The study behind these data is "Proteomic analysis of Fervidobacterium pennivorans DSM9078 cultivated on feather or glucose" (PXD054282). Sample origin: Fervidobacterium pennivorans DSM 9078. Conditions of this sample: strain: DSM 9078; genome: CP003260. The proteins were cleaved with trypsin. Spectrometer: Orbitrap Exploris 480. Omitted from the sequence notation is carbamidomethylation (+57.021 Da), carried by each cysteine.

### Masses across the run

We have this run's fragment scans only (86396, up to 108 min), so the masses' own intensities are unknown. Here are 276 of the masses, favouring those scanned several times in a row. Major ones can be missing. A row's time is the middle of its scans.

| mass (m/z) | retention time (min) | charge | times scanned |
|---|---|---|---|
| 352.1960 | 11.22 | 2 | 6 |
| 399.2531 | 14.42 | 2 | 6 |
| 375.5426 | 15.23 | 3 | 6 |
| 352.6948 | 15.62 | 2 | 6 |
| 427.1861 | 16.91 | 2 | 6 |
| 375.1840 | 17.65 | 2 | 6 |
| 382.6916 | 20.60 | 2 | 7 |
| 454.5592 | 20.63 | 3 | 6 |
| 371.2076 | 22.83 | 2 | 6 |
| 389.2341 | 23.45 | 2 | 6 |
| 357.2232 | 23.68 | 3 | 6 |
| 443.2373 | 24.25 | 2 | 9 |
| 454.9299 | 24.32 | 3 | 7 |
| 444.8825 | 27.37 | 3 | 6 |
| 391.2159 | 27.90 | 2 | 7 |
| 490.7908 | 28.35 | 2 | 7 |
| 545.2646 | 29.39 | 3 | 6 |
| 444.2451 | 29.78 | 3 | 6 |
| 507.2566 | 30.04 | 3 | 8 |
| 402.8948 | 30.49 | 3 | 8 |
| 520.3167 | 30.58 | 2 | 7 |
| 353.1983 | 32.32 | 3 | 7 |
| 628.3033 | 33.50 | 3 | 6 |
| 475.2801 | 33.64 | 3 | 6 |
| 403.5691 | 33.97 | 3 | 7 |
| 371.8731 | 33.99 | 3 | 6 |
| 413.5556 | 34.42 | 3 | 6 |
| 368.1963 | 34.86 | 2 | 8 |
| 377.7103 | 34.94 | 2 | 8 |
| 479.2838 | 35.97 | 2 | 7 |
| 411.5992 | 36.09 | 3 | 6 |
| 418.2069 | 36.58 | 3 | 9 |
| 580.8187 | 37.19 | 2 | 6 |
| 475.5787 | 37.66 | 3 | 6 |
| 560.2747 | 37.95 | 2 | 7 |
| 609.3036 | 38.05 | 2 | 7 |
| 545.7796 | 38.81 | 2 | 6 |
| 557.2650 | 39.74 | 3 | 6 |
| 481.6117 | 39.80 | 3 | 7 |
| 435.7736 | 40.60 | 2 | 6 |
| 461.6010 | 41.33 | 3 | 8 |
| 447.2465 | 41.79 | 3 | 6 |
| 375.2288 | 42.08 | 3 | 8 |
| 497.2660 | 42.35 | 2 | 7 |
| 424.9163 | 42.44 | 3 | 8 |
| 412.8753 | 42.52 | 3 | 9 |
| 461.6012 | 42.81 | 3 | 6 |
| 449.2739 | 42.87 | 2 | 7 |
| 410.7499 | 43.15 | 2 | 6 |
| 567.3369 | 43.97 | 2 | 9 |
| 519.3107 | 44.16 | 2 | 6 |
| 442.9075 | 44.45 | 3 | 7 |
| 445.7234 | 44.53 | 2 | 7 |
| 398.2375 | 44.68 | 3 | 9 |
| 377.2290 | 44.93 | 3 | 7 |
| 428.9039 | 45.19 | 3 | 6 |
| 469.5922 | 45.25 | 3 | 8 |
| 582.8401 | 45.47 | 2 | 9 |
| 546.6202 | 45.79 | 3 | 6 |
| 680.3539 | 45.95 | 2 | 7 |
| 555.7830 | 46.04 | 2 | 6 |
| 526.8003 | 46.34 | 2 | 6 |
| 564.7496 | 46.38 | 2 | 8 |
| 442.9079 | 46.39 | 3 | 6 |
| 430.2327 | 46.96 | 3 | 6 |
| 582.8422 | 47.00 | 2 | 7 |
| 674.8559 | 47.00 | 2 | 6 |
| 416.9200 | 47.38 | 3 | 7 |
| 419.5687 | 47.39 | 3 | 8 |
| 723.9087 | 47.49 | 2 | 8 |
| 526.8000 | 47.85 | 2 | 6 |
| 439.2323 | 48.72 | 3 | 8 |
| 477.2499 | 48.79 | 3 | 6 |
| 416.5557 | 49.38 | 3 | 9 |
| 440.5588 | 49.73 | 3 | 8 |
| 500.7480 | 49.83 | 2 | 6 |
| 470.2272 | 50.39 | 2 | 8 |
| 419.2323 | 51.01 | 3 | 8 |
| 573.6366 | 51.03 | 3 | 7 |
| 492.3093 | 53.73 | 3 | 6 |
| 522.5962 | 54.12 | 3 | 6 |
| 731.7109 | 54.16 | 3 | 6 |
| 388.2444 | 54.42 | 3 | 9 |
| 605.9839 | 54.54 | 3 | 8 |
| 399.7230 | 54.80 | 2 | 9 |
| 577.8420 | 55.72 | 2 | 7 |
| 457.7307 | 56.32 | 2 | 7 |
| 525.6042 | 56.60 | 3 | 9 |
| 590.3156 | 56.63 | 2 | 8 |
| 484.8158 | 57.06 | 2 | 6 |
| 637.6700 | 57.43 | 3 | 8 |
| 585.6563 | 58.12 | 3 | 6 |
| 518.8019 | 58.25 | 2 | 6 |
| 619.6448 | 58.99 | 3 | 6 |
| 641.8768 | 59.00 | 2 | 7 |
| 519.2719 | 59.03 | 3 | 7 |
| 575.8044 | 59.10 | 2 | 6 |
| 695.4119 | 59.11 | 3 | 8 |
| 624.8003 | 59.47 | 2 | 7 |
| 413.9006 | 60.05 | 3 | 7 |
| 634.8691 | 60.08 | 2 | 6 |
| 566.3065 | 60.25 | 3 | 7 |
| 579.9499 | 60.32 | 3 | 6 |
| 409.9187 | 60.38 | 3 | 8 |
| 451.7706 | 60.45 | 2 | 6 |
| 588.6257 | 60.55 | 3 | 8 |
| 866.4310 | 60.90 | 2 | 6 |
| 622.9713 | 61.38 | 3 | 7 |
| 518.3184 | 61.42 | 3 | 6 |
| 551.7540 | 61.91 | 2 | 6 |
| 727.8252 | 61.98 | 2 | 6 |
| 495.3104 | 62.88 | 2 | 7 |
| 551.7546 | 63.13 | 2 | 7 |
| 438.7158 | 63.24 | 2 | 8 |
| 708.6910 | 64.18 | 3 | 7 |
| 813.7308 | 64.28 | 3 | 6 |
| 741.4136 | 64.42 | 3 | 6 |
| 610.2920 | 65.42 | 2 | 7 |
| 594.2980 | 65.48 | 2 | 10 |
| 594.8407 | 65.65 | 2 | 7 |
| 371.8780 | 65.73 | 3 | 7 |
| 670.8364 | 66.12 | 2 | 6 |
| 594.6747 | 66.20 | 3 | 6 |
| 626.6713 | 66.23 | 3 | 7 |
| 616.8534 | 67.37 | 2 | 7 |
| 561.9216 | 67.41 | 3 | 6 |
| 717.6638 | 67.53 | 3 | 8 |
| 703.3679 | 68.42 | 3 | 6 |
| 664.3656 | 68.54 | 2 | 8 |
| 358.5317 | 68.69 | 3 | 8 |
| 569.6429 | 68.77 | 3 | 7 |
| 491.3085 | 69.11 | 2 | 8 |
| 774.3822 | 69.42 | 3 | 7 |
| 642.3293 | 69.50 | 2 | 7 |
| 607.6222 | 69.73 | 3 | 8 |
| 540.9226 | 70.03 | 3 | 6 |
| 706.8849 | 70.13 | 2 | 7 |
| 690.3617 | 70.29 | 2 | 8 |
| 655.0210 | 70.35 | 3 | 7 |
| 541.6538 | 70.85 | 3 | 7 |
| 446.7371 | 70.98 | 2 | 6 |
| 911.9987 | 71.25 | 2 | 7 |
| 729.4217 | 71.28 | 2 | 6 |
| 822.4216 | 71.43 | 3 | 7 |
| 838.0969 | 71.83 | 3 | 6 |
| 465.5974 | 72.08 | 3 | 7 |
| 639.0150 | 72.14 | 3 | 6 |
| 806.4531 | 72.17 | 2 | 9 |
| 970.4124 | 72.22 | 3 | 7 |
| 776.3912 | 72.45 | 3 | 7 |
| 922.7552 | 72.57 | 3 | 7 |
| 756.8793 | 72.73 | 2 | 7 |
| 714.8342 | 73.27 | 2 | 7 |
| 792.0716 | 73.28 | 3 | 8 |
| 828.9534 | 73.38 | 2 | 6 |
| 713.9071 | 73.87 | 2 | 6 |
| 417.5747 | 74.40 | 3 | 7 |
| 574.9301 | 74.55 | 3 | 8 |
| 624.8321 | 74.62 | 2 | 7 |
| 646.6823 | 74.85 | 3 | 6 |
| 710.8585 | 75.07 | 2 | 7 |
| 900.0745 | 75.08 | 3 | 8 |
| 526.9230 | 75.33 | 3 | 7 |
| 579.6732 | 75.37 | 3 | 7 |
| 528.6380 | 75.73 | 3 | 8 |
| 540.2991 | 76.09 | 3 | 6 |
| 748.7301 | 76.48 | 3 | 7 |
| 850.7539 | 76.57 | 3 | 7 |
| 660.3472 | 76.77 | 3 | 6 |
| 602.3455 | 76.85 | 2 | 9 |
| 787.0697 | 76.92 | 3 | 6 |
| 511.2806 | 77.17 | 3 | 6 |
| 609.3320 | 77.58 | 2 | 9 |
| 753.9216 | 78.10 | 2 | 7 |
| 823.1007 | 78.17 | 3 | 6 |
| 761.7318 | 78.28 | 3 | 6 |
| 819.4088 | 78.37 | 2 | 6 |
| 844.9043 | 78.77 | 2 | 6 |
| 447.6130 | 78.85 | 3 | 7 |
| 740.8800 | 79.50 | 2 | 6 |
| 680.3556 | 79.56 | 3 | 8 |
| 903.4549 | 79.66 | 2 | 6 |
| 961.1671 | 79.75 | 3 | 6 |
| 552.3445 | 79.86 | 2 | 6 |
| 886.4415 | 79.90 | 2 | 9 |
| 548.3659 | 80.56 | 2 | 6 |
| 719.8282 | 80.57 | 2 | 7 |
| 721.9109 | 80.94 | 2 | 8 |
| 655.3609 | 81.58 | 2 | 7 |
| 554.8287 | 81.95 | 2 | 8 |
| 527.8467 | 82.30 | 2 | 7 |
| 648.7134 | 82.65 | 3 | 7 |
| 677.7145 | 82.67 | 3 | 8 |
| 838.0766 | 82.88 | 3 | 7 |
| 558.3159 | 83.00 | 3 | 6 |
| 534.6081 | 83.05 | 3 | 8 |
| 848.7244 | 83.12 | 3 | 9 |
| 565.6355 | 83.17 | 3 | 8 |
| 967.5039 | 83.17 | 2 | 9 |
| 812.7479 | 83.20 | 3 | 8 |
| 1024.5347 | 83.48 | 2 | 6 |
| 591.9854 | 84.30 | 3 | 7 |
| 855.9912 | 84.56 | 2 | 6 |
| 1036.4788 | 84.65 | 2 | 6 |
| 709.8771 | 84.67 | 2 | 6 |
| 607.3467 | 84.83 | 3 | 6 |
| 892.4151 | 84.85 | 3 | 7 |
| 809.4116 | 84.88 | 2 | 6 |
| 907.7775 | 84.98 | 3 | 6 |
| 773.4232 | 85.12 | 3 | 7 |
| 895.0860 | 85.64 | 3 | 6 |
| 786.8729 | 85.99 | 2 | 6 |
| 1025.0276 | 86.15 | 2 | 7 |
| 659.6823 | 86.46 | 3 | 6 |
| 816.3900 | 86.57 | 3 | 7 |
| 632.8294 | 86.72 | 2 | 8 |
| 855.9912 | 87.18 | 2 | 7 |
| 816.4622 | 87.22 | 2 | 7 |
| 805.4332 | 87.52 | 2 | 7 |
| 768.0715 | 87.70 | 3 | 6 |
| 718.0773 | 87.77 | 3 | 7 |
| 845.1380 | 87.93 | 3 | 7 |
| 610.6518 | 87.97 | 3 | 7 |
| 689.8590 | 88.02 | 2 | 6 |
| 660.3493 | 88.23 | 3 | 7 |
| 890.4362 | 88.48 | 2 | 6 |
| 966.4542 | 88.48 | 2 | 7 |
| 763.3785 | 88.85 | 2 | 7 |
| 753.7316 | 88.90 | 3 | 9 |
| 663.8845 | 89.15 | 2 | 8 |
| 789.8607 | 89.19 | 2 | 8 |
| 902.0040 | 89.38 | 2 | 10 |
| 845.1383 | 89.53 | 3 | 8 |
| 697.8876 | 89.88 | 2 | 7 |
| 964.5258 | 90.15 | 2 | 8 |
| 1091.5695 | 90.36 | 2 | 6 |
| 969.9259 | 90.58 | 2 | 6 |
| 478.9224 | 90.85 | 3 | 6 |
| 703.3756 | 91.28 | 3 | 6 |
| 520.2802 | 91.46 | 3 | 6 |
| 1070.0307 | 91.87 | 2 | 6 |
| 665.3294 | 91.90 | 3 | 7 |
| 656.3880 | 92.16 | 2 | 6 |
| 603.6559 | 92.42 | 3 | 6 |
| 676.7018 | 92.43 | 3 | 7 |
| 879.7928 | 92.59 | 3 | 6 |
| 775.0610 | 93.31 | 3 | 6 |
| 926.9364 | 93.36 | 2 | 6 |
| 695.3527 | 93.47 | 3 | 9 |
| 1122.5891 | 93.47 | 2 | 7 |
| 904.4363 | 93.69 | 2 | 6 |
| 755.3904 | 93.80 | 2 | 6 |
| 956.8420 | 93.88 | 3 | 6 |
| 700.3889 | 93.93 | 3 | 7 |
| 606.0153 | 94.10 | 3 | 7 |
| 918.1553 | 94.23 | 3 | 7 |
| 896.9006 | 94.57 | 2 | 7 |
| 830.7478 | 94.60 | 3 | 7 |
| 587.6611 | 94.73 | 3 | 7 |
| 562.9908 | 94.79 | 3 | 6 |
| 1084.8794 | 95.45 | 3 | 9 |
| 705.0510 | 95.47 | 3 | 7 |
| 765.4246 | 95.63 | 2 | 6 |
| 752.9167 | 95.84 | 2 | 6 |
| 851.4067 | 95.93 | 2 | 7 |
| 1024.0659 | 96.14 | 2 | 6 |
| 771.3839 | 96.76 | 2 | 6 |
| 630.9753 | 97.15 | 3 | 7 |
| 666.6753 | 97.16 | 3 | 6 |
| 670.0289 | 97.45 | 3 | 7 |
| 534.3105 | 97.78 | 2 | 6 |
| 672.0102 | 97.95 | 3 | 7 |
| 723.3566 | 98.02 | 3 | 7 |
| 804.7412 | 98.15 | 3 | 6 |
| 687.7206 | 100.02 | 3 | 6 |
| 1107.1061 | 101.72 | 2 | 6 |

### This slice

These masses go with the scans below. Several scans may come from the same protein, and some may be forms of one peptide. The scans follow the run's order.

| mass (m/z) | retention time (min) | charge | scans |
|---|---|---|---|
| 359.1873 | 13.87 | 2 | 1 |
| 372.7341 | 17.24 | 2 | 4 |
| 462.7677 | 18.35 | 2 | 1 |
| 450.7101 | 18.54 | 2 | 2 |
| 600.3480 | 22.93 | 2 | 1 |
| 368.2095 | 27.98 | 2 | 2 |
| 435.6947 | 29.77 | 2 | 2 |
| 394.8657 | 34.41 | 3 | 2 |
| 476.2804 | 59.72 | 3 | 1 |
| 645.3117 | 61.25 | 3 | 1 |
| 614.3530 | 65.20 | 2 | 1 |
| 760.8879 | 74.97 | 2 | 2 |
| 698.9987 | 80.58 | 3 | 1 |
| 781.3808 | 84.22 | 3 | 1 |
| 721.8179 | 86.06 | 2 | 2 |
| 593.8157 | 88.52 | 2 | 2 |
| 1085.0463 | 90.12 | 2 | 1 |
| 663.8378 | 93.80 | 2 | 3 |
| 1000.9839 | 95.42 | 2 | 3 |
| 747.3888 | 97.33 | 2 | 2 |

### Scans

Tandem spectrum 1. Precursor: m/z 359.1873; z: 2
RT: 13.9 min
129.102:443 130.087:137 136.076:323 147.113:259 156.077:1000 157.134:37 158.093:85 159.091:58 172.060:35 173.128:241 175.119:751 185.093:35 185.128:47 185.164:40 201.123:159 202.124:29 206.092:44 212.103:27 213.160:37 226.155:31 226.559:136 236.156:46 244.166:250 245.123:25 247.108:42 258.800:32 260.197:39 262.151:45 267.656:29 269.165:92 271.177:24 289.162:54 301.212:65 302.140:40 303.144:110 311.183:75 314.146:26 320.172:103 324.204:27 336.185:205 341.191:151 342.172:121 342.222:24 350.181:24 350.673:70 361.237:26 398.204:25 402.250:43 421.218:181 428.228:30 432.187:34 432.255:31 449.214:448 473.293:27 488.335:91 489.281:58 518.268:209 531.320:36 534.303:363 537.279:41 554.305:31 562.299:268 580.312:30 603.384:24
Suggested sequence: no peptide assigned

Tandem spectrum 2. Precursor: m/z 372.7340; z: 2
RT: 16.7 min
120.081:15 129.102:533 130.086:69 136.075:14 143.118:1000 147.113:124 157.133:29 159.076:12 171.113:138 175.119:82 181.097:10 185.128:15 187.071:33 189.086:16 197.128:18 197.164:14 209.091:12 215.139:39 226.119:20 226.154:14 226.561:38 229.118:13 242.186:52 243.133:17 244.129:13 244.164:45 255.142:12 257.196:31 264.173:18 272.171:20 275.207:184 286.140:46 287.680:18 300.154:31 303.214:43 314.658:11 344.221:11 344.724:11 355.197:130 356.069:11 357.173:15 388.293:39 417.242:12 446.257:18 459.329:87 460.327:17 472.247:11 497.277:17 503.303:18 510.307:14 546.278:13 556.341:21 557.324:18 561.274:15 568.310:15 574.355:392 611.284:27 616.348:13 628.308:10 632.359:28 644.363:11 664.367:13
Suggested sequence: GIDAIKK
Posterior probability: 0.99
Protein: Amidohydrolase (Ferpe_0319, H9UAB7)
What each peak is: {"143.118": "a2", "129.102": "y1-H2O", "574.355": "y5", "275.207": "y2", "171.113": "b2", "147.113": "y1", "459.329": "y4", "130.086": "y1-NH3", "242.186": "int IK", "286.140": "b3", "388.293": "y3", "187.071": "int DA", "257.196": "y2-H2O", "300.154": "int IDA", "157.133": "int AI-CO", "556.341": "y5-H2O", "557.324": "y5-NH3", "287.680": "y5(2+)", "357.173": "b4", "185.128": "int AI", "229.118": "int ID", "159.076": "int DA-CO", "344.221": "y6(2+)"}

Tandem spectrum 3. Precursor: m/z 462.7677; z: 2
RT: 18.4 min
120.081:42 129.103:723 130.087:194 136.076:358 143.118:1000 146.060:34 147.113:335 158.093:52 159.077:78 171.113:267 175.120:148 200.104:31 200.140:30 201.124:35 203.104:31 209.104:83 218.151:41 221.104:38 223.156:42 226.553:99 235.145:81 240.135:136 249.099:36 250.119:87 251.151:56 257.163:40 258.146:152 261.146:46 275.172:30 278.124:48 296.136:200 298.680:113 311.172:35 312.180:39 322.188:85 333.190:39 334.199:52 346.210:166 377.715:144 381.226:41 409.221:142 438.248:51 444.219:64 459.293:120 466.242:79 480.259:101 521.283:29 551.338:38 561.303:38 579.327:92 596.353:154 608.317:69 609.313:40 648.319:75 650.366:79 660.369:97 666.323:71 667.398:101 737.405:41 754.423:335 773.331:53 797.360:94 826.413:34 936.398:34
Suggested sequence: GLSAHIAQK
Posterior probability: 0.99
Protein: Amidohydrolase (Ferpe_0319, H9UAB7)
What each peak is: {"143.118": "a2", "129.103": "y1-H2O", "754.423": "y7", "147.113": "y1", "171.113": "b2", "296.136": "int SAH", "130.087": "y1-NH3", "346.210": "y3", "596.353": "y5", "258.146": "b3", "377.715": "y7(2+)", "409.221": "int LSAH", "240.135": "b3-H2O", "459.293": "y4", "298.680": "y5(2+)", "579.327": "b6", "322.188": "int AHI", "209.104": "int AH", "466.242": "b5", "650.366": "b7", "159.077": "int SA", "251.151": "int HI", "334.199": "y6(2+)", "438.248": "a5", "278.124": "int SAH-H2O", "223.156": "int HI-CO", "257.163": "y2-H2O", "311.172": "b4-H2O", "201.124": "int LS", "200.104": "int AQ", "275.172": "y2"}

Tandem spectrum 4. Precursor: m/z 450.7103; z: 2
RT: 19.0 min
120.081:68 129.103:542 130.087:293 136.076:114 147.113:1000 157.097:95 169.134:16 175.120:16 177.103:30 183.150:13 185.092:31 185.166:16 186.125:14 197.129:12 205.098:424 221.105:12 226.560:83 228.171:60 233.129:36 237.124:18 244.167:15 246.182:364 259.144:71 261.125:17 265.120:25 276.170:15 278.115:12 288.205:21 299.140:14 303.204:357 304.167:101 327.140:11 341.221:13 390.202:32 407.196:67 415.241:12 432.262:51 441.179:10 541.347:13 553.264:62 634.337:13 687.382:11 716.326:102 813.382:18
Suggested sequence: no peptide assigned

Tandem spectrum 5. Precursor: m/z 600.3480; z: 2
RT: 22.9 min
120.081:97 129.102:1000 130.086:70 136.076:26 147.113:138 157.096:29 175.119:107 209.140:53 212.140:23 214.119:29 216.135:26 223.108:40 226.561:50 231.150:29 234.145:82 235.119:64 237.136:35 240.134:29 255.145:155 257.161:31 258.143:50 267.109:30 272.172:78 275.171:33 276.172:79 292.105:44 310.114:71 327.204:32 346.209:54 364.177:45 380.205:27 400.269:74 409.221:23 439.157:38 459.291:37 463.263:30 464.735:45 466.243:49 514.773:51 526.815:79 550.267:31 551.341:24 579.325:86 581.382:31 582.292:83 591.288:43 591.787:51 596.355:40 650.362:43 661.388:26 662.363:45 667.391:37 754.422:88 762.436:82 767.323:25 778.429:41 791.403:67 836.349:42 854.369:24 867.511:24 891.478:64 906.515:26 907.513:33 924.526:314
Relative to scan 3, the neutral mass is about 275.16 Da heavier. Recurring here: scan 3's y1, y2, y3, y4, y5 and y7.
Suggested sequence: FKGLSAHIAQK
Posterior probability: 0.99
Protein: Amidohydrolase (Ferpe_0319, H9UAB7)
What each peak is: {"129.102": "y1-H2O", "924.526": "y9", "147.113": "y1", "120.081": "imm(F)", "754.422": "y7", "579.325": "y5-NH3", "276.172": "b2", "526.815": "y10(2+)", "130.086": "y1-NH3", "346.209": "y3", "258.143": "y2-NH3", "650.362": "y6-NH3", "596.355": "y5", "667.391": "y6", "459.291": "y4", "907.513": "b9-H2O", "275.171": "y2", "257.161": "y2-H2O", "463.263": "b9(2+)", "906.515": "y9-H2O", "867.511": "y8", "409.221": "int LSAH"}

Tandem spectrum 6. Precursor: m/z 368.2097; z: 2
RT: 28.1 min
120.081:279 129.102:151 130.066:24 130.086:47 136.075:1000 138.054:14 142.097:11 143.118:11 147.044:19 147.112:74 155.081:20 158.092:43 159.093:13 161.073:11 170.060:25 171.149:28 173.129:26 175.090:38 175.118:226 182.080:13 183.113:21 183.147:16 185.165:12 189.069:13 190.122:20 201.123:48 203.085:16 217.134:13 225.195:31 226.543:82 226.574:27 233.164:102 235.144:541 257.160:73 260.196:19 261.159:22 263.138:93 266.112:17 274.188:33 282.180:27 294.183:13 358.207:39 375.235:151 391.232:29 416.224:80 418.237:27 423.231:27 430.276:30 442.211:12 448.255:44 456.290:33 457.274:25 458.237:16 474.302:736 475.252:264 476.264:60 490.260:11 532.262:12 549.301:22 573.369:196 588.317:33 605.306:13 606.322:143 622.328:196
Suggested sequence: IFGGSVR
Posterior probability: 0.98
Protein: Amidohydrolase (Ferpe_0319, H9UAB7)
What each peak is: {"120.081": "imm(F)", "175.118": "y1", "622.328": "y6", "233.164": "a2", "257.160": "y2-NH3", "158.092": "y1-NH3", "274.188": "y2", "418.237": "y4", "261.159": "b2", "458.237": "y5-NH3", "605.306": "y6-NH3"}

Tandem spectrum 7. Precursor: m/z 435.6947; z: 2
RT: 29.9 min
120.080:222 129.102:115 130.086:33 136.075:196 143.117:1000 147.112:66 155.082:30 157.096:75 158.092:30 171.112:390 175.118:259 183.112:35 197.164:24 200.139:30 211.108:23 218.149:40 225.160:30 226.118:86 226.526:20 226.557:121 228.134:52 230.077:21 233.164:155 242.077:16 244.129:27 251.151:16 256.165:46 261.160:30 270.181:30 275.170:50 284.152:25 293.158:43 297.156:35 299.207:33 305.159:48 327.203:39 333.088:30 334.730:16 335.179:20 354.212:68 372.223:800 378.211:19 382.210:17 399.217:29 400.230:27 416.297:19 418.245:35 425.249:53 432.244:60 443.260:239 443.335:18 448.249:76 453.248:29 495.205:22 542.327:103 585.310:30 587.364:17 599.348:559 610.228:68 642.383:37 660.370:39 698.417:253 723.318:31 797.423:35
Suggested sequence: FIDCGMK
Posterior probability: 0.90
Protein: Amidohydrolase (Ferpe_0319, H9UAB7)
What each peak is: {"120.080": "imm(F)", "233.164": "a2", "129.102": "y1-H2O", "610.228": "y5", "147.112": "y1", "130.086": "y1-NH3", "723.318": "y6", "261.160": "b2", "495.205": "y4", "335.179": "y3"}

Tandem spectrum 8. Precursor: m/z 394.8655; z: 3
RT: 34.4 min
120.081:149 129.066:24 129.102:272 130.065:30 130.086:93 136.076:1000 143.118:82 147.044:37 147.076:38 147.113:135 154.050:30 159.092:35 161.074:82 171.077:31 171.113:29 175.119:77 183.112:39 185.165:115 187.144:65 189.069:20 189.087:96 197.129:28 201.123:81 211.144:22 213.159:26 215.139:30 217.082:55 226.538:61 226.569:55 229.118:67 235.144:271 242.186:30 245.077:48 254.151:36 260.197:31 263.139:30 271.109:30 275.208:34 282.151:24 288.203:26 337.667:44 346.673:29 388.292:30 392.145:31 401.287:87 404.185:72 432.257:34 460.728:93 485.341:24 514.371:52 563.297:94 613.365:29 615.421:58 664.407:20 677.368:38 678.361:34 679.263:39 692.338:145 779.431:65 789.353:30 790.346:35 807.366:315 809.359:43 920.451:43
Suggested sequence: YVLDEMREK
Posterior probability: 0.99
Protein: Amidohydrolase (Ferpe_0319, H9UAB7)
What each peak is: {"136.076": "imm(Y)", "807.366": "y6", "129.102": "y1-H2O", "235.144": "a2", "692.338": "y5", "147.113": "y1", "185.165": "int VL-CO", "563.297": "y4", "130.086": "y1-NH3", "460.728": "y7(2+)", "201.123": "int LD-CO", "404.185": "y6(2+)", "229.118": "int LD", "217.082": "int DE-CO", "245.077": "int DE", "337.667": "y5-H2O(2+)", "920.451": "y7", "790.346": "y6-NH3", "432.257": "y3", "263.139": "b2", "789.353": "y6-H2O", "346.673": "y5(2+)", "213.159": "int VL", "282.151": "y4(2+)"}

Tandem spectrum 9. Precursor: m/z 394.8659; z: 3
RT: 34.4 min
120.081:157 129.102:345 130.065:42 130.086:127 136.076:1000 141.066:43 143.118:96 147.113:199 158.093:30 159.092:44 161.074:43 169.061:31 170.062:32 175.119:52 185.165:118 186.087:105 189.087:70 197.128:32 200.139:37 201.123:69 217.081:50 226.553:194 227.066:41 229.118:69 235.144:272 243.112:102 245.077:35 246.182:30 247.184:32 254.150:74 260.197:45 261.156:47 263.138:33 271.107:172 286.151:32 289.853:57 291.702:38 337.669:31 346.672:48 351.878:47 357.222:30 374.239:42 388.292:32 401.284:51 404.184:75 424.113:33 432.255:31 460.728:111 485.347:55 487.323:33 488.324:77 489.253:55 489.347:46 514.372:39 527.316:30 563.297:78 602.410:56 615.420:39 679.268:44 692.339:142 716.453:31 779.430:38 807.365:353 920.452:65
Same precursor as scan 8 and at about the same time. Shared peaks include that scan's y3, y4, y5, y5(2+), y6, y6(2+), y7 and y7(2+).
Suggested sequence: YVLDEMREK
Posterior probability: 0.99
Protein: Amidohydrolase (Ferpe_0319, H9UAB7)
What each peak is: {"136.076": "imm(Y)", "807.365": "y6", "129.102": "y1-H2O", "235.144": "a2", "147.113": "y1", "692.339": "y5", "130.086": "y1-NH3", "460.728": "y7(2+)", "563.297": "y4", "404.184": "y6(2+)", "229.118": "int LD", "201.123": "int LD-CO", "920.452": "y7", "217.081": "int DE-CO", "346.672": "y5(2+)", "227.066": "int DE-H2O", "245.077": "int DE", "263.138": "b2", "286.151": "int RE", "337.669": "y5-H2O(2+)", "432.255": "y3"}

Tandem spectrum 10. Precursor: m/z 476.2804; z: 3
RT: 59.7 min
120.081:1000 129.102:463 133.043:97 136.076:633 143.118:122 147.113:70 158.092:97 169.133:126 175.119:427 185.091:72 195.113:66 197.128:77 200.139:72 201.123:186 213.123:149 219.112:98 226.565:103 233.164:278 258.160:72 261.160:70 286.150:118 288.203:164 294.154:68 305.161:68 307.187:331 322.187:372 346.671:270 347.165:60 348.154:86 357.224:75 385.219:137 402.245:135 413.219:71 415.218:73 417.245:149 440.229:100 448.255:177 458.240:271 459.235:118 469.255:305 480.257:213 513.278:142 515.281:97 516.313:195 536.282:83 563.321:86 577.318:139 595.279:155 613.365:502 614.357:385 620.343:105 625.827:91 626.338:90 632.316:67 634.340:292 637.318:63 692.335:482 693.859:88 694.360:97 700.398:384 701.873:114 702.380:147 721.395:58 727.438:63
Suggested sequence: AKISDVISPVELR
Posterior probability: 0.99
Protein: Amidohydrolase (Ferpe_0319, H9UAB7)
What each peak is: {"613.365": "y5", "175.119": "y1", "700.398": "y6", "307.187": "y5(2+)", "516.313": "y4", "288.203": "y2", "417.245": "y3", "158.092": "y1-NH3", "515.281": "b5", "415.218": "int ISDV", "200.139": "b2", "727.438": "b7"}

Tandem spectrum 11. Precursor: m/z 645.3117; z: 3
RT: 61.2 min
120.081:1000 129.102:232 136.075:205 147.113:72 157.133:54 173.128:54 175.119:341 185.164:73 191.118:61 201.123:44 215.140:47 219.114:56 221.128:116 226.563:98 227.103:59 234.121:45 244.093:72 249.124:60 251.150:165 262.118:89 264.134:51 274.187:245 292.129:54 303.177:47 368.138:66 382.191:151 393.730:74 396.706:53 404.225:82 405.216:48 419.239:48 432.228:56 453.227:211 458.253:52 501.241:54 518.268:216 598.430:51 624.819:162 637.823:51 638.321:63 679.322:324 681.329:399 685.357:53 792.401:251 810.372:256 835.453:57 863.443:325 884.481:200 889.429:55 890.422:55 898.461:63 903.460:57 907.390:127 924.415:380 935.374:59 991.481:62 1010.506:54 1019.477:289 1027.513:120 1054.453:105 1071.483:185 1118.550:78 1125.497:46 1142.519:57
Suggested sequence: LHMAPELAFNEYNTQR
Posterior probability: 0.99
Protein: Amidohydrolase (Ferpe_0319, H9UAB7)
What each peak is: {"120.081": "imm(F)", "681.329": "y5", "924.415": "y7", "175.119": "y1", "863.443": "b8", "679.322": "b6", "810.372": "y6", "792.401": "b7", "518.268": "y4", "453.227": "b4", "136.075": "imm(Y)", "1071.483": "y8", "251.150": "b2", "382.191": "b3", "907.390": "y7-NH3", "1054.453": "y8-NH3", "262.118": "int FN", "404.225": "y3", "244.093": "int NE", "191.118": "int AF-CO", "227.103": "int PE", "835.453": "a8", "1142.519": "y9", "432.228": "b8(2+)", "219.114": "int AF", "1010.506": "b9", "501.241": "y4-NH3", "396.706": "b7(2+)", "303.177": "y2", "1125.497": "y9-NH3", "234.121": "int FN-CO"}

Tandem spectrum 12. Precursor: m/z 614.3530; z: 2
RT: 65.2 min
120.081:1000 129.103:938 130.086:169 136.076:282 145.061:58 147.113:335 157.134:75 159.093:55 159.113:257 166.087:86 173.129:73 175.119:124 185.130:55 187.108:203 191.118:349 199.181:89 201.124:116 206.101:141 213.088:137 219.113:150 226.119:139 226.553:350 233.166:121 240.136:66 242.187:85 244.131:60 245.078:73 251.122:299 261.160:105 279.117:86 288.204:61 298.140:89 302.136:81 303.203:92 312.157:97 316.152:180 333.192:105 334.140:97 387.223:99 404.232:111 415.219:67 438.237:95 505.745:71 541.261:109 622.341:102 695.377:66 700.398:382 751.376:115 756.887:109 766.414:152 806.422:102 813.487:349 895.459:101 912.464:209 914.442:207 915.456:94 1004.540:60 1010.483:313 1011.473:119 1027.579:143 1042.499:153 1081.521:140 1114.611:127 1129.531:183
Against scan 10, this peptide measures about 199.13 Da lighter. Recurring here: that scan's y1, y2 and y6. Moved by the same mass: scan 10's b5 to 316.152 (b3 here).
Suggested sequence: ISDVISPVELR
Posterior probability: 0.90
Protein: Amidohydrolase (Ferpe_0319, H9UAB7)
What each peak is: {"700.398": "y6", "813.487": "y7", "316.152": "b3", "1027.579": "y9", "1114.611": "y10", "175.119": "y1", "201.124": "b2", "387.223": "a4", "298.140": "b3-H2O", "173.129": "a2", "415.219": "b4", "288.204": "y2"}
Likely also present: VSGAYEFAAWK (2+), giving y1 147.113, b2 187.108, b3 244.131, y2 333.192, y3 404.232, y6 751.376, y7 914.442, y9 1042.499, y10 1129.531

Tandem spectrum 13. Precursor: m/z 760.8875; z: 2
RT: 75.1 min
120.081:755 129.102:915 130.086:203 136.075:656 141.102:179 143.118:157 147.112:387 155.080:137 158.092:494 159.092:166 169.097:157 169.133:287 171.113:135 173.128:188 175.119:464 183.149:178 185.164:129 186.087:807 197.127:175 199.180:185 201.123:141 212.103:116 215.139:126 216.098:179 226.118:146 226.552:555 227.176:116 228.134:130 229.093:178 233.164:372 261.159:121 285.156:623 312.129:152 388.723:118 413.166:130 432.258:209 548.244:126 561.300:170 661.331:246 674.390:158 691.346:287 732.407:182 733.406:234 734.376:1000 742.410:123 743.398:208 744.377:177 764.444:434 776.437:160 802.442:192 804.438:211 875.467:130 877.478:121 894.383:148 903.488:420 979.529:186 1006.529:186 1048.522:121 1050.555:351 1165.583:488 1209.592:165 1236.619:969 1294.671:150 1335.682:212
Suggested sequence: NAVADFTQIEGSIR
Posterior probability: 0.99
Protein: Amidohydrolase (Ferpe_0319, H9UAB7)
What each peak is: {"1236.619": "y11", "186.087": "b2", "120.081": "imm(F)", "285.156": "b3", "158.092": "a2", "1165.583": "y10", "175.119": "y1", "903.488": "y8", "1050.555": "y9", "1335.682": "y12", "432.258": "y4", "802.442": "y7", "561.300": "y5"}

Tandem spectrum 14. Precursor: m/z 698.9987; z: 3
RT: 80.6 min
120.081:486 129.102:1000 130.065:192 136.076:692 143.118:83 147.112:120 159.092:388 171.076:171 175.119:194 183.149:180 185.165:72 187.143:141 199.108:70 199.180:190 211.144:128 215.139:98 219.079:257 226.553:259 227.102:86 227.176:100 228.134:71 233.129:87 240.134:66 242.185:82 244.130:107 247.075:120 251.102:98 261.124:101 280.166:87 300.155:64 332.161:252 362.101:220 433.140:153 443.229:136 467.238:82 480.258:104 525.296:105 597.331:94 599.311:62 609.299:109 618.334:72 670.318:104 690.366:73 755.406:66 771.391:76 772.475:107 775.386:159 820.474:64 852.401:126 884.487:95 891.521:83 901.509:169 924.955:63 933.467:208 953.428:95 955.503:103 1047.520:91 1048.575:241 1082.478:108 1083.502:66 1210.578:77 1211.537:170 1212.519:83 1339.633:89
Suggested sequence: DMDALPIKEETGWEFASR
Posterior probability: 0.99
Protein: Amidohydrolase (Ferpe_0319, H9UAB7)
What each peak is: {"120.081": "imm(F)", "159.092": "imm(W)", "219.079": "a2", "362.101": "b3", "175.119": "y1", "1211.537": "y10", "775.386": "y13(2+)", "433.140": "b4", "852.401": "y7", "247.075": "b2", "609.299": "y5", "1082.478": "y9", "670.318": "y11(2+)", "480.258": "y4", "1339.633": "y11", "300.155": "int DAL", "924.955": "y16(2+)"}

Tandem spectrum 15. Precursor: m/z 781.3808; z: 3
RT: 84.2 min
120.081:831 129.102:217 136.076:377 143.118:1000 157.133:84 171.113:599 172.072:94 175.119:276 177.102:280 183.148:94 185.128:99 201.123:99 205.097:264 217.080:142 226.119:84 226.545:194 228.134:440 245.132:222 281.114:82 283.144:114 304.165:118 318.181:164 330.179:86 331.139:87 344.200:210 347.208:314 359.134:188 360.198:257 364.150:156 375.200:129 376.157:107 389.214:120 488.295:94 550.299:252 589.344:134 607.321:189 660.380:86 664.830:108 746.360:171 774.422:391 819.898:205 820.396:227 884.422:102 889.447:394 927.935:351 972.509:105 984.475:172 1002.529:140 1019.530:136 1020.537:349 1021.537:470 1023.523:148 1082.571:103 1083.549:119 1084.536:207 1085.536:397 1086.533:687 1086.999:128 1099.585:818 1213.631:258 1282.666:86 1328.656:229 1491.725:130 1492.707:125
Suggested sequence: AVGFLSEFYDNPIDNATKGQR
Posterior probability: 0.90
Protein: Amidohydrolase (Ferpe_0319, H9UAB7)
What each peak is: {"143.118": "a2", "120.081": "imm(F)", "1099.585": "y10", "1086.533": "y19(2+)", "171.113": "b2", "228.134": "b3", "889.447": "y8", "774.422": "y7", "136.076": "imm(Y)", "927.935": "y16(2+)", "347.208": "a4", "177.102": "int GF-CO", "175.119": "y1", "205.097": "int GF", "1213.631": "y11", "360.198": "y3", "550.299": "y10(2+)", "1328.656": "y12", "820.396": "y14(2+) iso1", "1084.536": "b20(2+)", "819.898": "y14(2+)", "607.321": "y11(2+)", "984.475": "y17(2+)", "746.360": "y13(2+)", "318.181": "int GFL", "364.150": "int SEF", "217.080": "int SE", "1002.529": "y9", "589.344": "y5", "1491.725": "y13", "375.200": "b4", "304.165": "int VGF", "664.830": "y12(2+)", "1082.571": "y10-NH3", "884.422": "y15(2+)", "201.123": "int LS", "488.295": "b5", "660.380": "y6"}

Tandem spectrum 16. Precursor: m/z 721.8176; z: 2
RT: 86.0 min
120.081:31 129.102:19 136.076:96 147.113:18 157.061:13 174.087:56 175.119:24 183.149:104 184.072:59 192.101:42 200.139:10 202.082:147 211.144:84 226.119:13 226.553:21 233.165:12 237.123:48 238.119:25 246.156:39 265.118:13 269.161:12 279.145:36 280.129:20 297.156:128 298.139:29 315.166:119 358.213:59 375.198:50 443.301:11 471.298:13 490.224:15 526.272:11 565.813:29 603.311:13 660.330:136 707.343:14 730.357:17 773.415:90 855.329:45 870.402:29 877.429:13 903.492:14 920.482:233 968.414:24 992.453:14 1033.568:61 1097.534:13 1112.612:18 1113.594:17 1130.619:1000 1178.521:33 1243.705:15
Suggested sequence: YTGEDFGFFTMK
Posterior probability: 0.90
Protein: Amidohydrolase (Ferpe_0319, H9UAB7)
What each peak is: {"136.076": "imm(Y)", "237.123": "a2", "1178.521": "y10", "120.081": "imm(F)", "129.102": "y1-H2O", "147.113": "y1", "730.357": "y6", "992.453": "y8", "877.429": "y7", "265.118": "b2", "526.272": "y4"}

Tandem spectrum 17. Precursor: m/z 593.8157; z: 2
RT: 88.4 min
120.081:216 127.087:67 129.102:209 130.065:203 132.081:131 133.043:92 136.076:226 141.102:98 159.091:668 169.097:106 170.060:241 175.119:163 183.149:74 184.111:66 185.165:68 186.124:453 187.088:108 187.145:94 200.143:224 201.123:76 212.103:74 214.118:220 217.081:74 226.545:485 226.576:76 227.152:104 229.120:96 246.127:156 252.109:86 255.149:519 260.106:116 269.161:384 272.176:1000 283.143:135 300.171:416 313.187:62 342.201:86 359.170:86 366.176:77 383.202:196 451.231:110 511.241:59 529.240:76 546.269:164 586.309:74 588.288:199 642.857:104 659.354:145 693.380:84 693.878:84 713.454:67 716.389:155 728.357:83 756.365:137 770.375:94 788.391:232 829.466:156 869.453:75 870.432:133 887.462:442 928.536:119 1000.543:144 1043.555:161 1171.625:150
Suggested sequence: WLVELYNHI
Posterior probability: 0.99
Protein: Amidohydrolase (Ferpe_0319, H9UAB7)
What each peak is: {"272.176": "a2", "159.091": "imm(W)", "887.462": "y7", "300.171": "b2", "269.161": "y2", "788.391": "y6", "136.076": "imm(Y)", "383.202": "y3", "546.269": "y4", "659.354": "y5", "1000.543": "y8", "870.432": "y7-NH3", "770.375": "y6-H2O", "342.201": "int LVE", "366.176": "y3-NH3", "529.240": "y4-NH3", "869.453": "y7-H2O"}

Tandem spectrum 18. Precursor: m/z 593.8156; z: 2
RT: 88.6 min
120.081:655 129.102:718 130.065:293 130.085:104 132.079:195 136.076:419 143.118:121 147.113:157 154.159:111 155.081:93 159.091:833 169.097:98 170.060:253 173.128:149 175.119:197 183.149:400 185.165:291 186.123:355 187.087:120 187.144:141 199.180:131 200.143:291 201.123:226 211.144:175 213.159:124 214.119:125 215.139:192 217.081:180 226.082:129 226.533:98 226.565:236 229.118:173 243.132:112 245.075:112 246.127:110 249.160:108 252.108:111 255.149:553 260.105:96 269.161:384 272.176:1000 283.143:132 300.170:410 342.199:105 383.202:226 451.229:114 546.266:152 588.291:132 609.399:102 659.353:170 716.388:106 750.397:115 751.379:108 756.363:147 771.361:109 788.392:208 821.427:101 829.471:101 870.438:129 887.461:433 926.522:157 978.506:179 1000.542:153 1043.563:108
The same precursor as scan 17 and at about the same time. Recurring here: scan 17's b2, y2, y3, y4, y5, y6, y7 and y8.
Suggested sequence: WLVELYNHI
Posterior probability: 0.99
Protein: Amidohydrolase (Ferpe_0319, H9UAB7)
What each peak is: {"272.176": "a2", "159.091": "imm(W)", "887.461": "y7", "136.076": "imm(Y)", "300.170": "b2", "269.161": "y2", "383.202": "y3", "788.392": "y6", "659.353": "y5", "1000.542": "y8", "546.266": "y4", "870.438": "y7-NH3", "771.361": "y6-NH3", "342.199": "int LVE"}

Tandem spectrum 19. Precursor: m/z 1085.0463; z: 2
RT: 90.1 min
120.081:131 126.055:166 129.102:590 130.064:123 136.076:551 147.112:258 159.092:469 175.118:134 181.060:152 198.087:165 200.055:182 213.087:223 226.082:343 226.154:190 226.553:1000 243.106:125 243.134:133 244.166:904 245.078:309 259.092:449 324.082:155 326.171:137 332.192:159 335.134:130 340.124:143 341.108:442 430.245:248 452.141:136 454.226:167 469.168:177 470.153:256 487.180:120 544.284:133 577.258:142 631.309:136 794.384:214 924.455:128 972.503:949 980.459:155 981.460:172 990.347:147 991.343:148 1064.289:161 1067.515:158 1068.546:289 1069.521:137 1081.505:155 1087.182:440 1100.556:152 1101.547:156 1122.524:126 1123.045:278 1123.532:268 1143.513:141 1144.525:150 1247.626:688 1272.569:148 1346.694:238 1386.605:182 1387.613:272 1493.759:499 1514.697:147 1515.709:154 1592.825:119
Suggested sequence: IEGNYVFVFQPAEETIGGAK
Posterior probability: 0.90
Protein: Amidohydrolase (Ferpe_0319, H9UAB7)
What each peak is: {"972.503": "y10", "1247.626": "y12", "129.102": "y1-H2O", "136.076": "imm(Y)", "1493.759": "y14", "147.112": "y1", "1346.694": "y13", "332.192": "y4", "1100.556": "y11", "577.258": "b5", "1069.521": "b9", "243.134": "b2", "120.081": "imm(F)", "335.134": "int GNY", "1592.825": "y15"}
Likely also present: QNDEQYDDPDLQYLKNEYWSYNWPK (3+), giving b2 243.106, y2 244.166, y3 430.245, b4 487.180, y4 544.284, y6 794.384, y7 980.459, y9 1272.569, y10 1386.605, y11 1514.697

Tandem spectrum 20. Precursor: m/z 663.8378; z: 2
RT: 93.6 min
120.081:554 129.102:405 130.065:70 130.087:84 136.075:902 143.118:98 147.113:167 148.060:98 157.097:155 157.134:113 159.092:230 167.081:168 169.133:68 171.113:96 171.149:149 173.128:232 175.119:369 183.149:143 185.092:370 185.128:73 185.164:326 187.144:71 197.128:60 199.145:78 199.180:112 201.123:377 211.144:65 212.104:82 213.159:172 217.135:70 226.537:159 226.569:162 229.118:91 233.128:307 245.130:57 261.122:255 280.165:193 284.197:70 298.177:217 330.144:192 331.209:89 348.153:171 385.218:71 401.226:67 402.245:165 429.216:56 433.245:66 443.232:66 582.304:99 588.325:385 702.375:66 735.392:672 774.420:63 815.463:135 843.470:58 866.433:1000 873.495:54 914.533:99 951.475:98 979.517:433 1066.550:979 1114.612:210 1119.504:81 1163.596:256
Suggested sequence: YPSIMFWAGVR
Posterior probability: 0.99
Protein: Amidohydrolase (Ferpe_0319, H9UAB7)
What each peak is: {"866.433": "y7", "1066.550": "y9", "136.075": "imm(Y)", "735.392": "y6", "120.081": "imm(F)", "979.517": "y8", "129.102": "int GV-CO", "588.325": "y5", "201.123": "int SI", "185.092": "int PS", "175.119": "y1", "233.128": "a2", "1163.596": "y10", "261.122": "b2", "173.128": "int SI-CO", "159.092": "imm(W)", "298.177": "int PSI", "280.165": "int PSI-H2O", "330.144": "b3-H2O", "348.153": "b3", "167.081": "int PS-H2O", "402.245": "y4", "157.097": "int GV", "582.304": "y10(2+)", "331.209": "y3", "385.218": "y4-NH3", "217.135": "int IM-CO", "443.232": "b4-H2O", "245.130": "int IM", "429.216": "int PSIM"}

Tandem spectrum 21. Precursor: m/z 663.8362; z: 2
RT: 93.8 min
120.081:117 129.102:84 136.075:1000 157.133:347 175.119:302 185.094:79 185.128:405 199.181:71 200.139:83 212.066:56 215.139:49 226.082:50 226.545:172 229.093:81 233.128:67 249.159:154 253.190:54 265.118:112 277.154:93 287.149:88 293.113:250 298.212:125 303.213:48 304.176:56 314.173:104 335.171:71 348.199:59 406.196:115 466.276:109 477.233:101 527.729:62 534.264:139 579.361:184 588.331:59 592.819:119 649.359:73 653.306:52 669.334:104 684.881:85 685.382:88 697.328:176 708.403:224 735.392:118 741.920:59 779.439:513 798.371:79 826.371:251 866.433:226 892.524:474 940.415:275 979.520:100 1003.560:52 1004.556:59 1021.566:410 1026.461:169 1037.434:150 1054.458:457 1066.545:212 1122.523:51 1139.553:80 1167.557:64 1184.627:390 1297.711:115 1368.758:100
Same precursor as scan 20 and at about the same time. Recurring here: scan 20's y1, y5, y6, y7, y8 and y9.
Suggested sequence: YPSIMFWAGVR
Posterior probability: 0.99
Protein: Amidohydrolase (Ferpe_0319, H9UAB7)
What each peak is: {"136.075": "imm(Y)", "175.119": "y1", "866.433": "y7", "1066.545": "y9", "735.392": "y6", "120.081": "imm(F)", "979.520": "y8", "233.128": "a2", "588.331": "y5"}

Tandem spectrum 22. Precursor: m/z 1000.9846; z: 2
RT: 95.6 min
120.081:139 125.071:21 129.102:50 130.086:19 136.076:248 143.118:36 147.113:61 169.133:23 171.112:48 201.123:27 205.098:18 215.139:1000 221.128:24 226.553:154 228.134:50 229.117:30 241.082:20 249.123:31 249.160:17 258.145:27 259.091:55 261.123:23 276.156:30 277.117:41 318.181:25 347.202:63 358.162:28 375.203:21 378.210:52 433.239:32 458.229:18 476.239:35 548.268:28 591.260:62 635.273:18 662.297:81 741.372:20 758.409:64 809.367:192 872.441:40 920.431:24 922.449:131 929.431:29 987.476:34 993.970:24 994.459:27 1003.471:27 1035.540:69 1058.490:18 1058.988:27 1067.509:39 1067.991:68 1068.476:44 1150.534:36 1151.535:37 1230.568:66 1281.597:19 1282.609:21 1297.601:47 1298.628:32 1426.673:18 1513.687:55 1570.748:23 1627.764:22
Compared with scan 15, the neutral mass is about 341.17 Da lighter. The peaks in common include that scan's b2, b3 and b4. Shifted by that mass: scan 15's y8 to 548.268 (y5 here), y10 to 758.409 (y7 here), y12 to 987.476 (y9 here), y13 to 1150.534 (y10 here).
Suggested sequence: AVGFLSEFYDNPIDNATK
Posterior probability: 0.99
Protein: Amidohydrolase (Ferpe_0319, H9UAB7)
What each peak is: {"136.076": "imm(Y)", "120.081": "imm(F)", "758.409": "y7", "147.113": "y1", "1513.687": "y13", "129.102": "y1-H2O", "228.134": "b3", "171.112": "b2", "1297.601": "y11", "872.441": "y8", "1151.535": "y10 iso1", "1150.534": "y10", "143.118": "a2", "987.476": "y9", "433.239": "y4", "548.268": "y5", "318.181": "int GFL", "375.203": "b4", "741.372": "y7-NH3", "130.086": "y1-NH3", "1426.673": "y12"}

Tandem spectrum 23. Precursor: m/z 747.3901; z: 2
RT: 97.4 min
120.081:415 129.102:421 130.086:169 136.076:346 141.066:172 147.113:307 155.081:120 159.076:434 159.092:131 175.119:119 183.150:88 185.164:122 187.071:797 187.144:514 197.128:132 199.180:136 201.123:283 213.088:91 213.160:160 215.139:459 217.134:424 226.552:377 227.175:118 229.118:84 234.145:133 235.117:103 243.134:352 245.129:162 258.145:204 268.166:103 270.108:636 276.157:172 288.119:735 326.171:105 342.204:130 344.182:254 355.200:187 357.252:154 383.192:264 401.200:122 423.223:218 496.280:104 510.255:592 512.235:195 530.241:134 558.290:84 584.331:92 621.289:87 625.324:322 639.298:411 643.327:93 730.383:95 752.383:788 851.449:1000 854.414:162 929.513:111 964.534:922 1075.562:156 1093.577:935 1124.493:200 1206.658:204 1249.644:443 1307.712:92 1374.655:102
Suggested sequence: GETLEIVLESFEK
Posterior probability: 0.99
Protein: Amidohydrolase (Ferpe_0319, H9UAB7)
What each peak is: {"851.449": "y7", "1093.577": "y9", "964.534": "y8", "187.071": "b2", "752.383": "y6", "288.119": "b3", "270.108": "b3-H2O", "510.255": "y4", "187.144": "int TL-CO", "215.139": "int TL", "159.076": "a2", "129.102": "y1-H2O", "120.081": "imm(F)", "639.298": "y5", "243.134": "int LE", "625.324": "b6-H2O", "147.113": "y1", "383.192": "b4-H2O", "344.182": "int ETL", "423.223": "y3", "1206.658": "y10", "258.145": "y2-H2O", "512.235": "b5-H2O", "276.157": "y2", "130.086": "y1-NH3", "213.160": "int IV", "1075.562": "y9-H2O", "530.241": "b5", "197.128": "int TL-H2O", "342.204": "int EIV", "401.200": "b4", "185.164": "int IV-CO", "326.171": "int ETL-H2O", "643.327": "b6", "1307.712": "y11", "621.289": "y5-H2O"}

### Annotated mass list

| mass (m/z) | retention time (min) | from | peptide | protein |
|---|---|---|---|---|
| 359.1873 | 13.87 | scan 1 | unknown | - |
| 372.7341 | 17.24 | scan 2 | GIDAIKK | Amidohydrolase (H9UAB7) |
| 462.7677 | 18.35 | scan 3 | GLSAHIAQK | Amidohydrolase (H9UAB7) |
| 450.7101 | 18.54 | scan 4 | unknown | - |
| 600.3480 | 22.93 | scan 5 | FKGLSAHIAQK | Amidohydrolase (H9UAB7) |
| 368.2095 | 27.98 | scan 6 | IFGGSVR | Amidohydrolase (H9UAB7) |
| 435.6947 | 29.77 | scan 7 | FIDCGMK | Amidohydrolase (H9UAB7) |
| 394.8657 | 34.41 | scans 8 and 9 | YVLDEMREK | Amidohydrolase (H9UAB7) |
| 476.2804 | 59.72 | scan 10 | AKISDVISPVELR | Amidohydrolase (H9UAB7) |
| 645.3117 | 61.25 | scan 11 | LHMAPELAFNEYNTQR | Amidohydrolase (H9UAB7) |
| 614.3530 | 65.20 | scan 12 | ISDVISPVELR | Amidohydrolase (H9UAB7) |
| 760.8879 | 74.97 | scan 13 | NAVADFTQIEGSIR | Amidohydrolase (H9UAB7) |
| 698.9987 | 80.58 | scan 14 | DMDALPIKEETGWEFASR | Amidohydrolase (H9UAB7) |
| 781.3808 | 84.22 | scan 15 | AVGFLSEFYDNPIDNATKGQR | Amidohydrolase (H9UAB7) |
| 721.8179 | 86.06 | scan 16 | YTGEDFGFFTMK | Amidohydrolase (H9UAB7) |
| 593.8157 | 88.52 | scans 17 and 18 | WLVELYNHI | Amidohydrolase (H9UAB7) |
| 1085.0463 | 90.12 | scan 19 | IEGNYVFVFQPAEETIGGAK | Amidohydrolase (H9UAB7) |
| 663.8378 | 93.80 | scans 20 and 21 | YPSIMFWAGVR | Amidohydrolase (H9UAB7) |
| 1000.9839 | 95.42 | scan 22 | AVGFLSEFYDNPIDNATK | Amidohydrolase (H9UAB7) |
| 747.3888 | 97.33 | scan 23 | GETLEIVLESFEK | Amidohydrolase (H9UAB7) |

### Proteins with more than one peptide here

- Scans 2, 3, 5, 6, 7, 8, 9, 10, 11, 12, 13, 14, 15, 16, 17, 18, 19, 20, 21, 22 and 23: 18 peptides of Amidohydrolase (Ferpe_0319, H9UAB7). These scans cover residues 2-14, 17-32, 71-88, 117-145, 183-193, 196-223, 231-264, 306-335 and 365-373 of its 373 residues.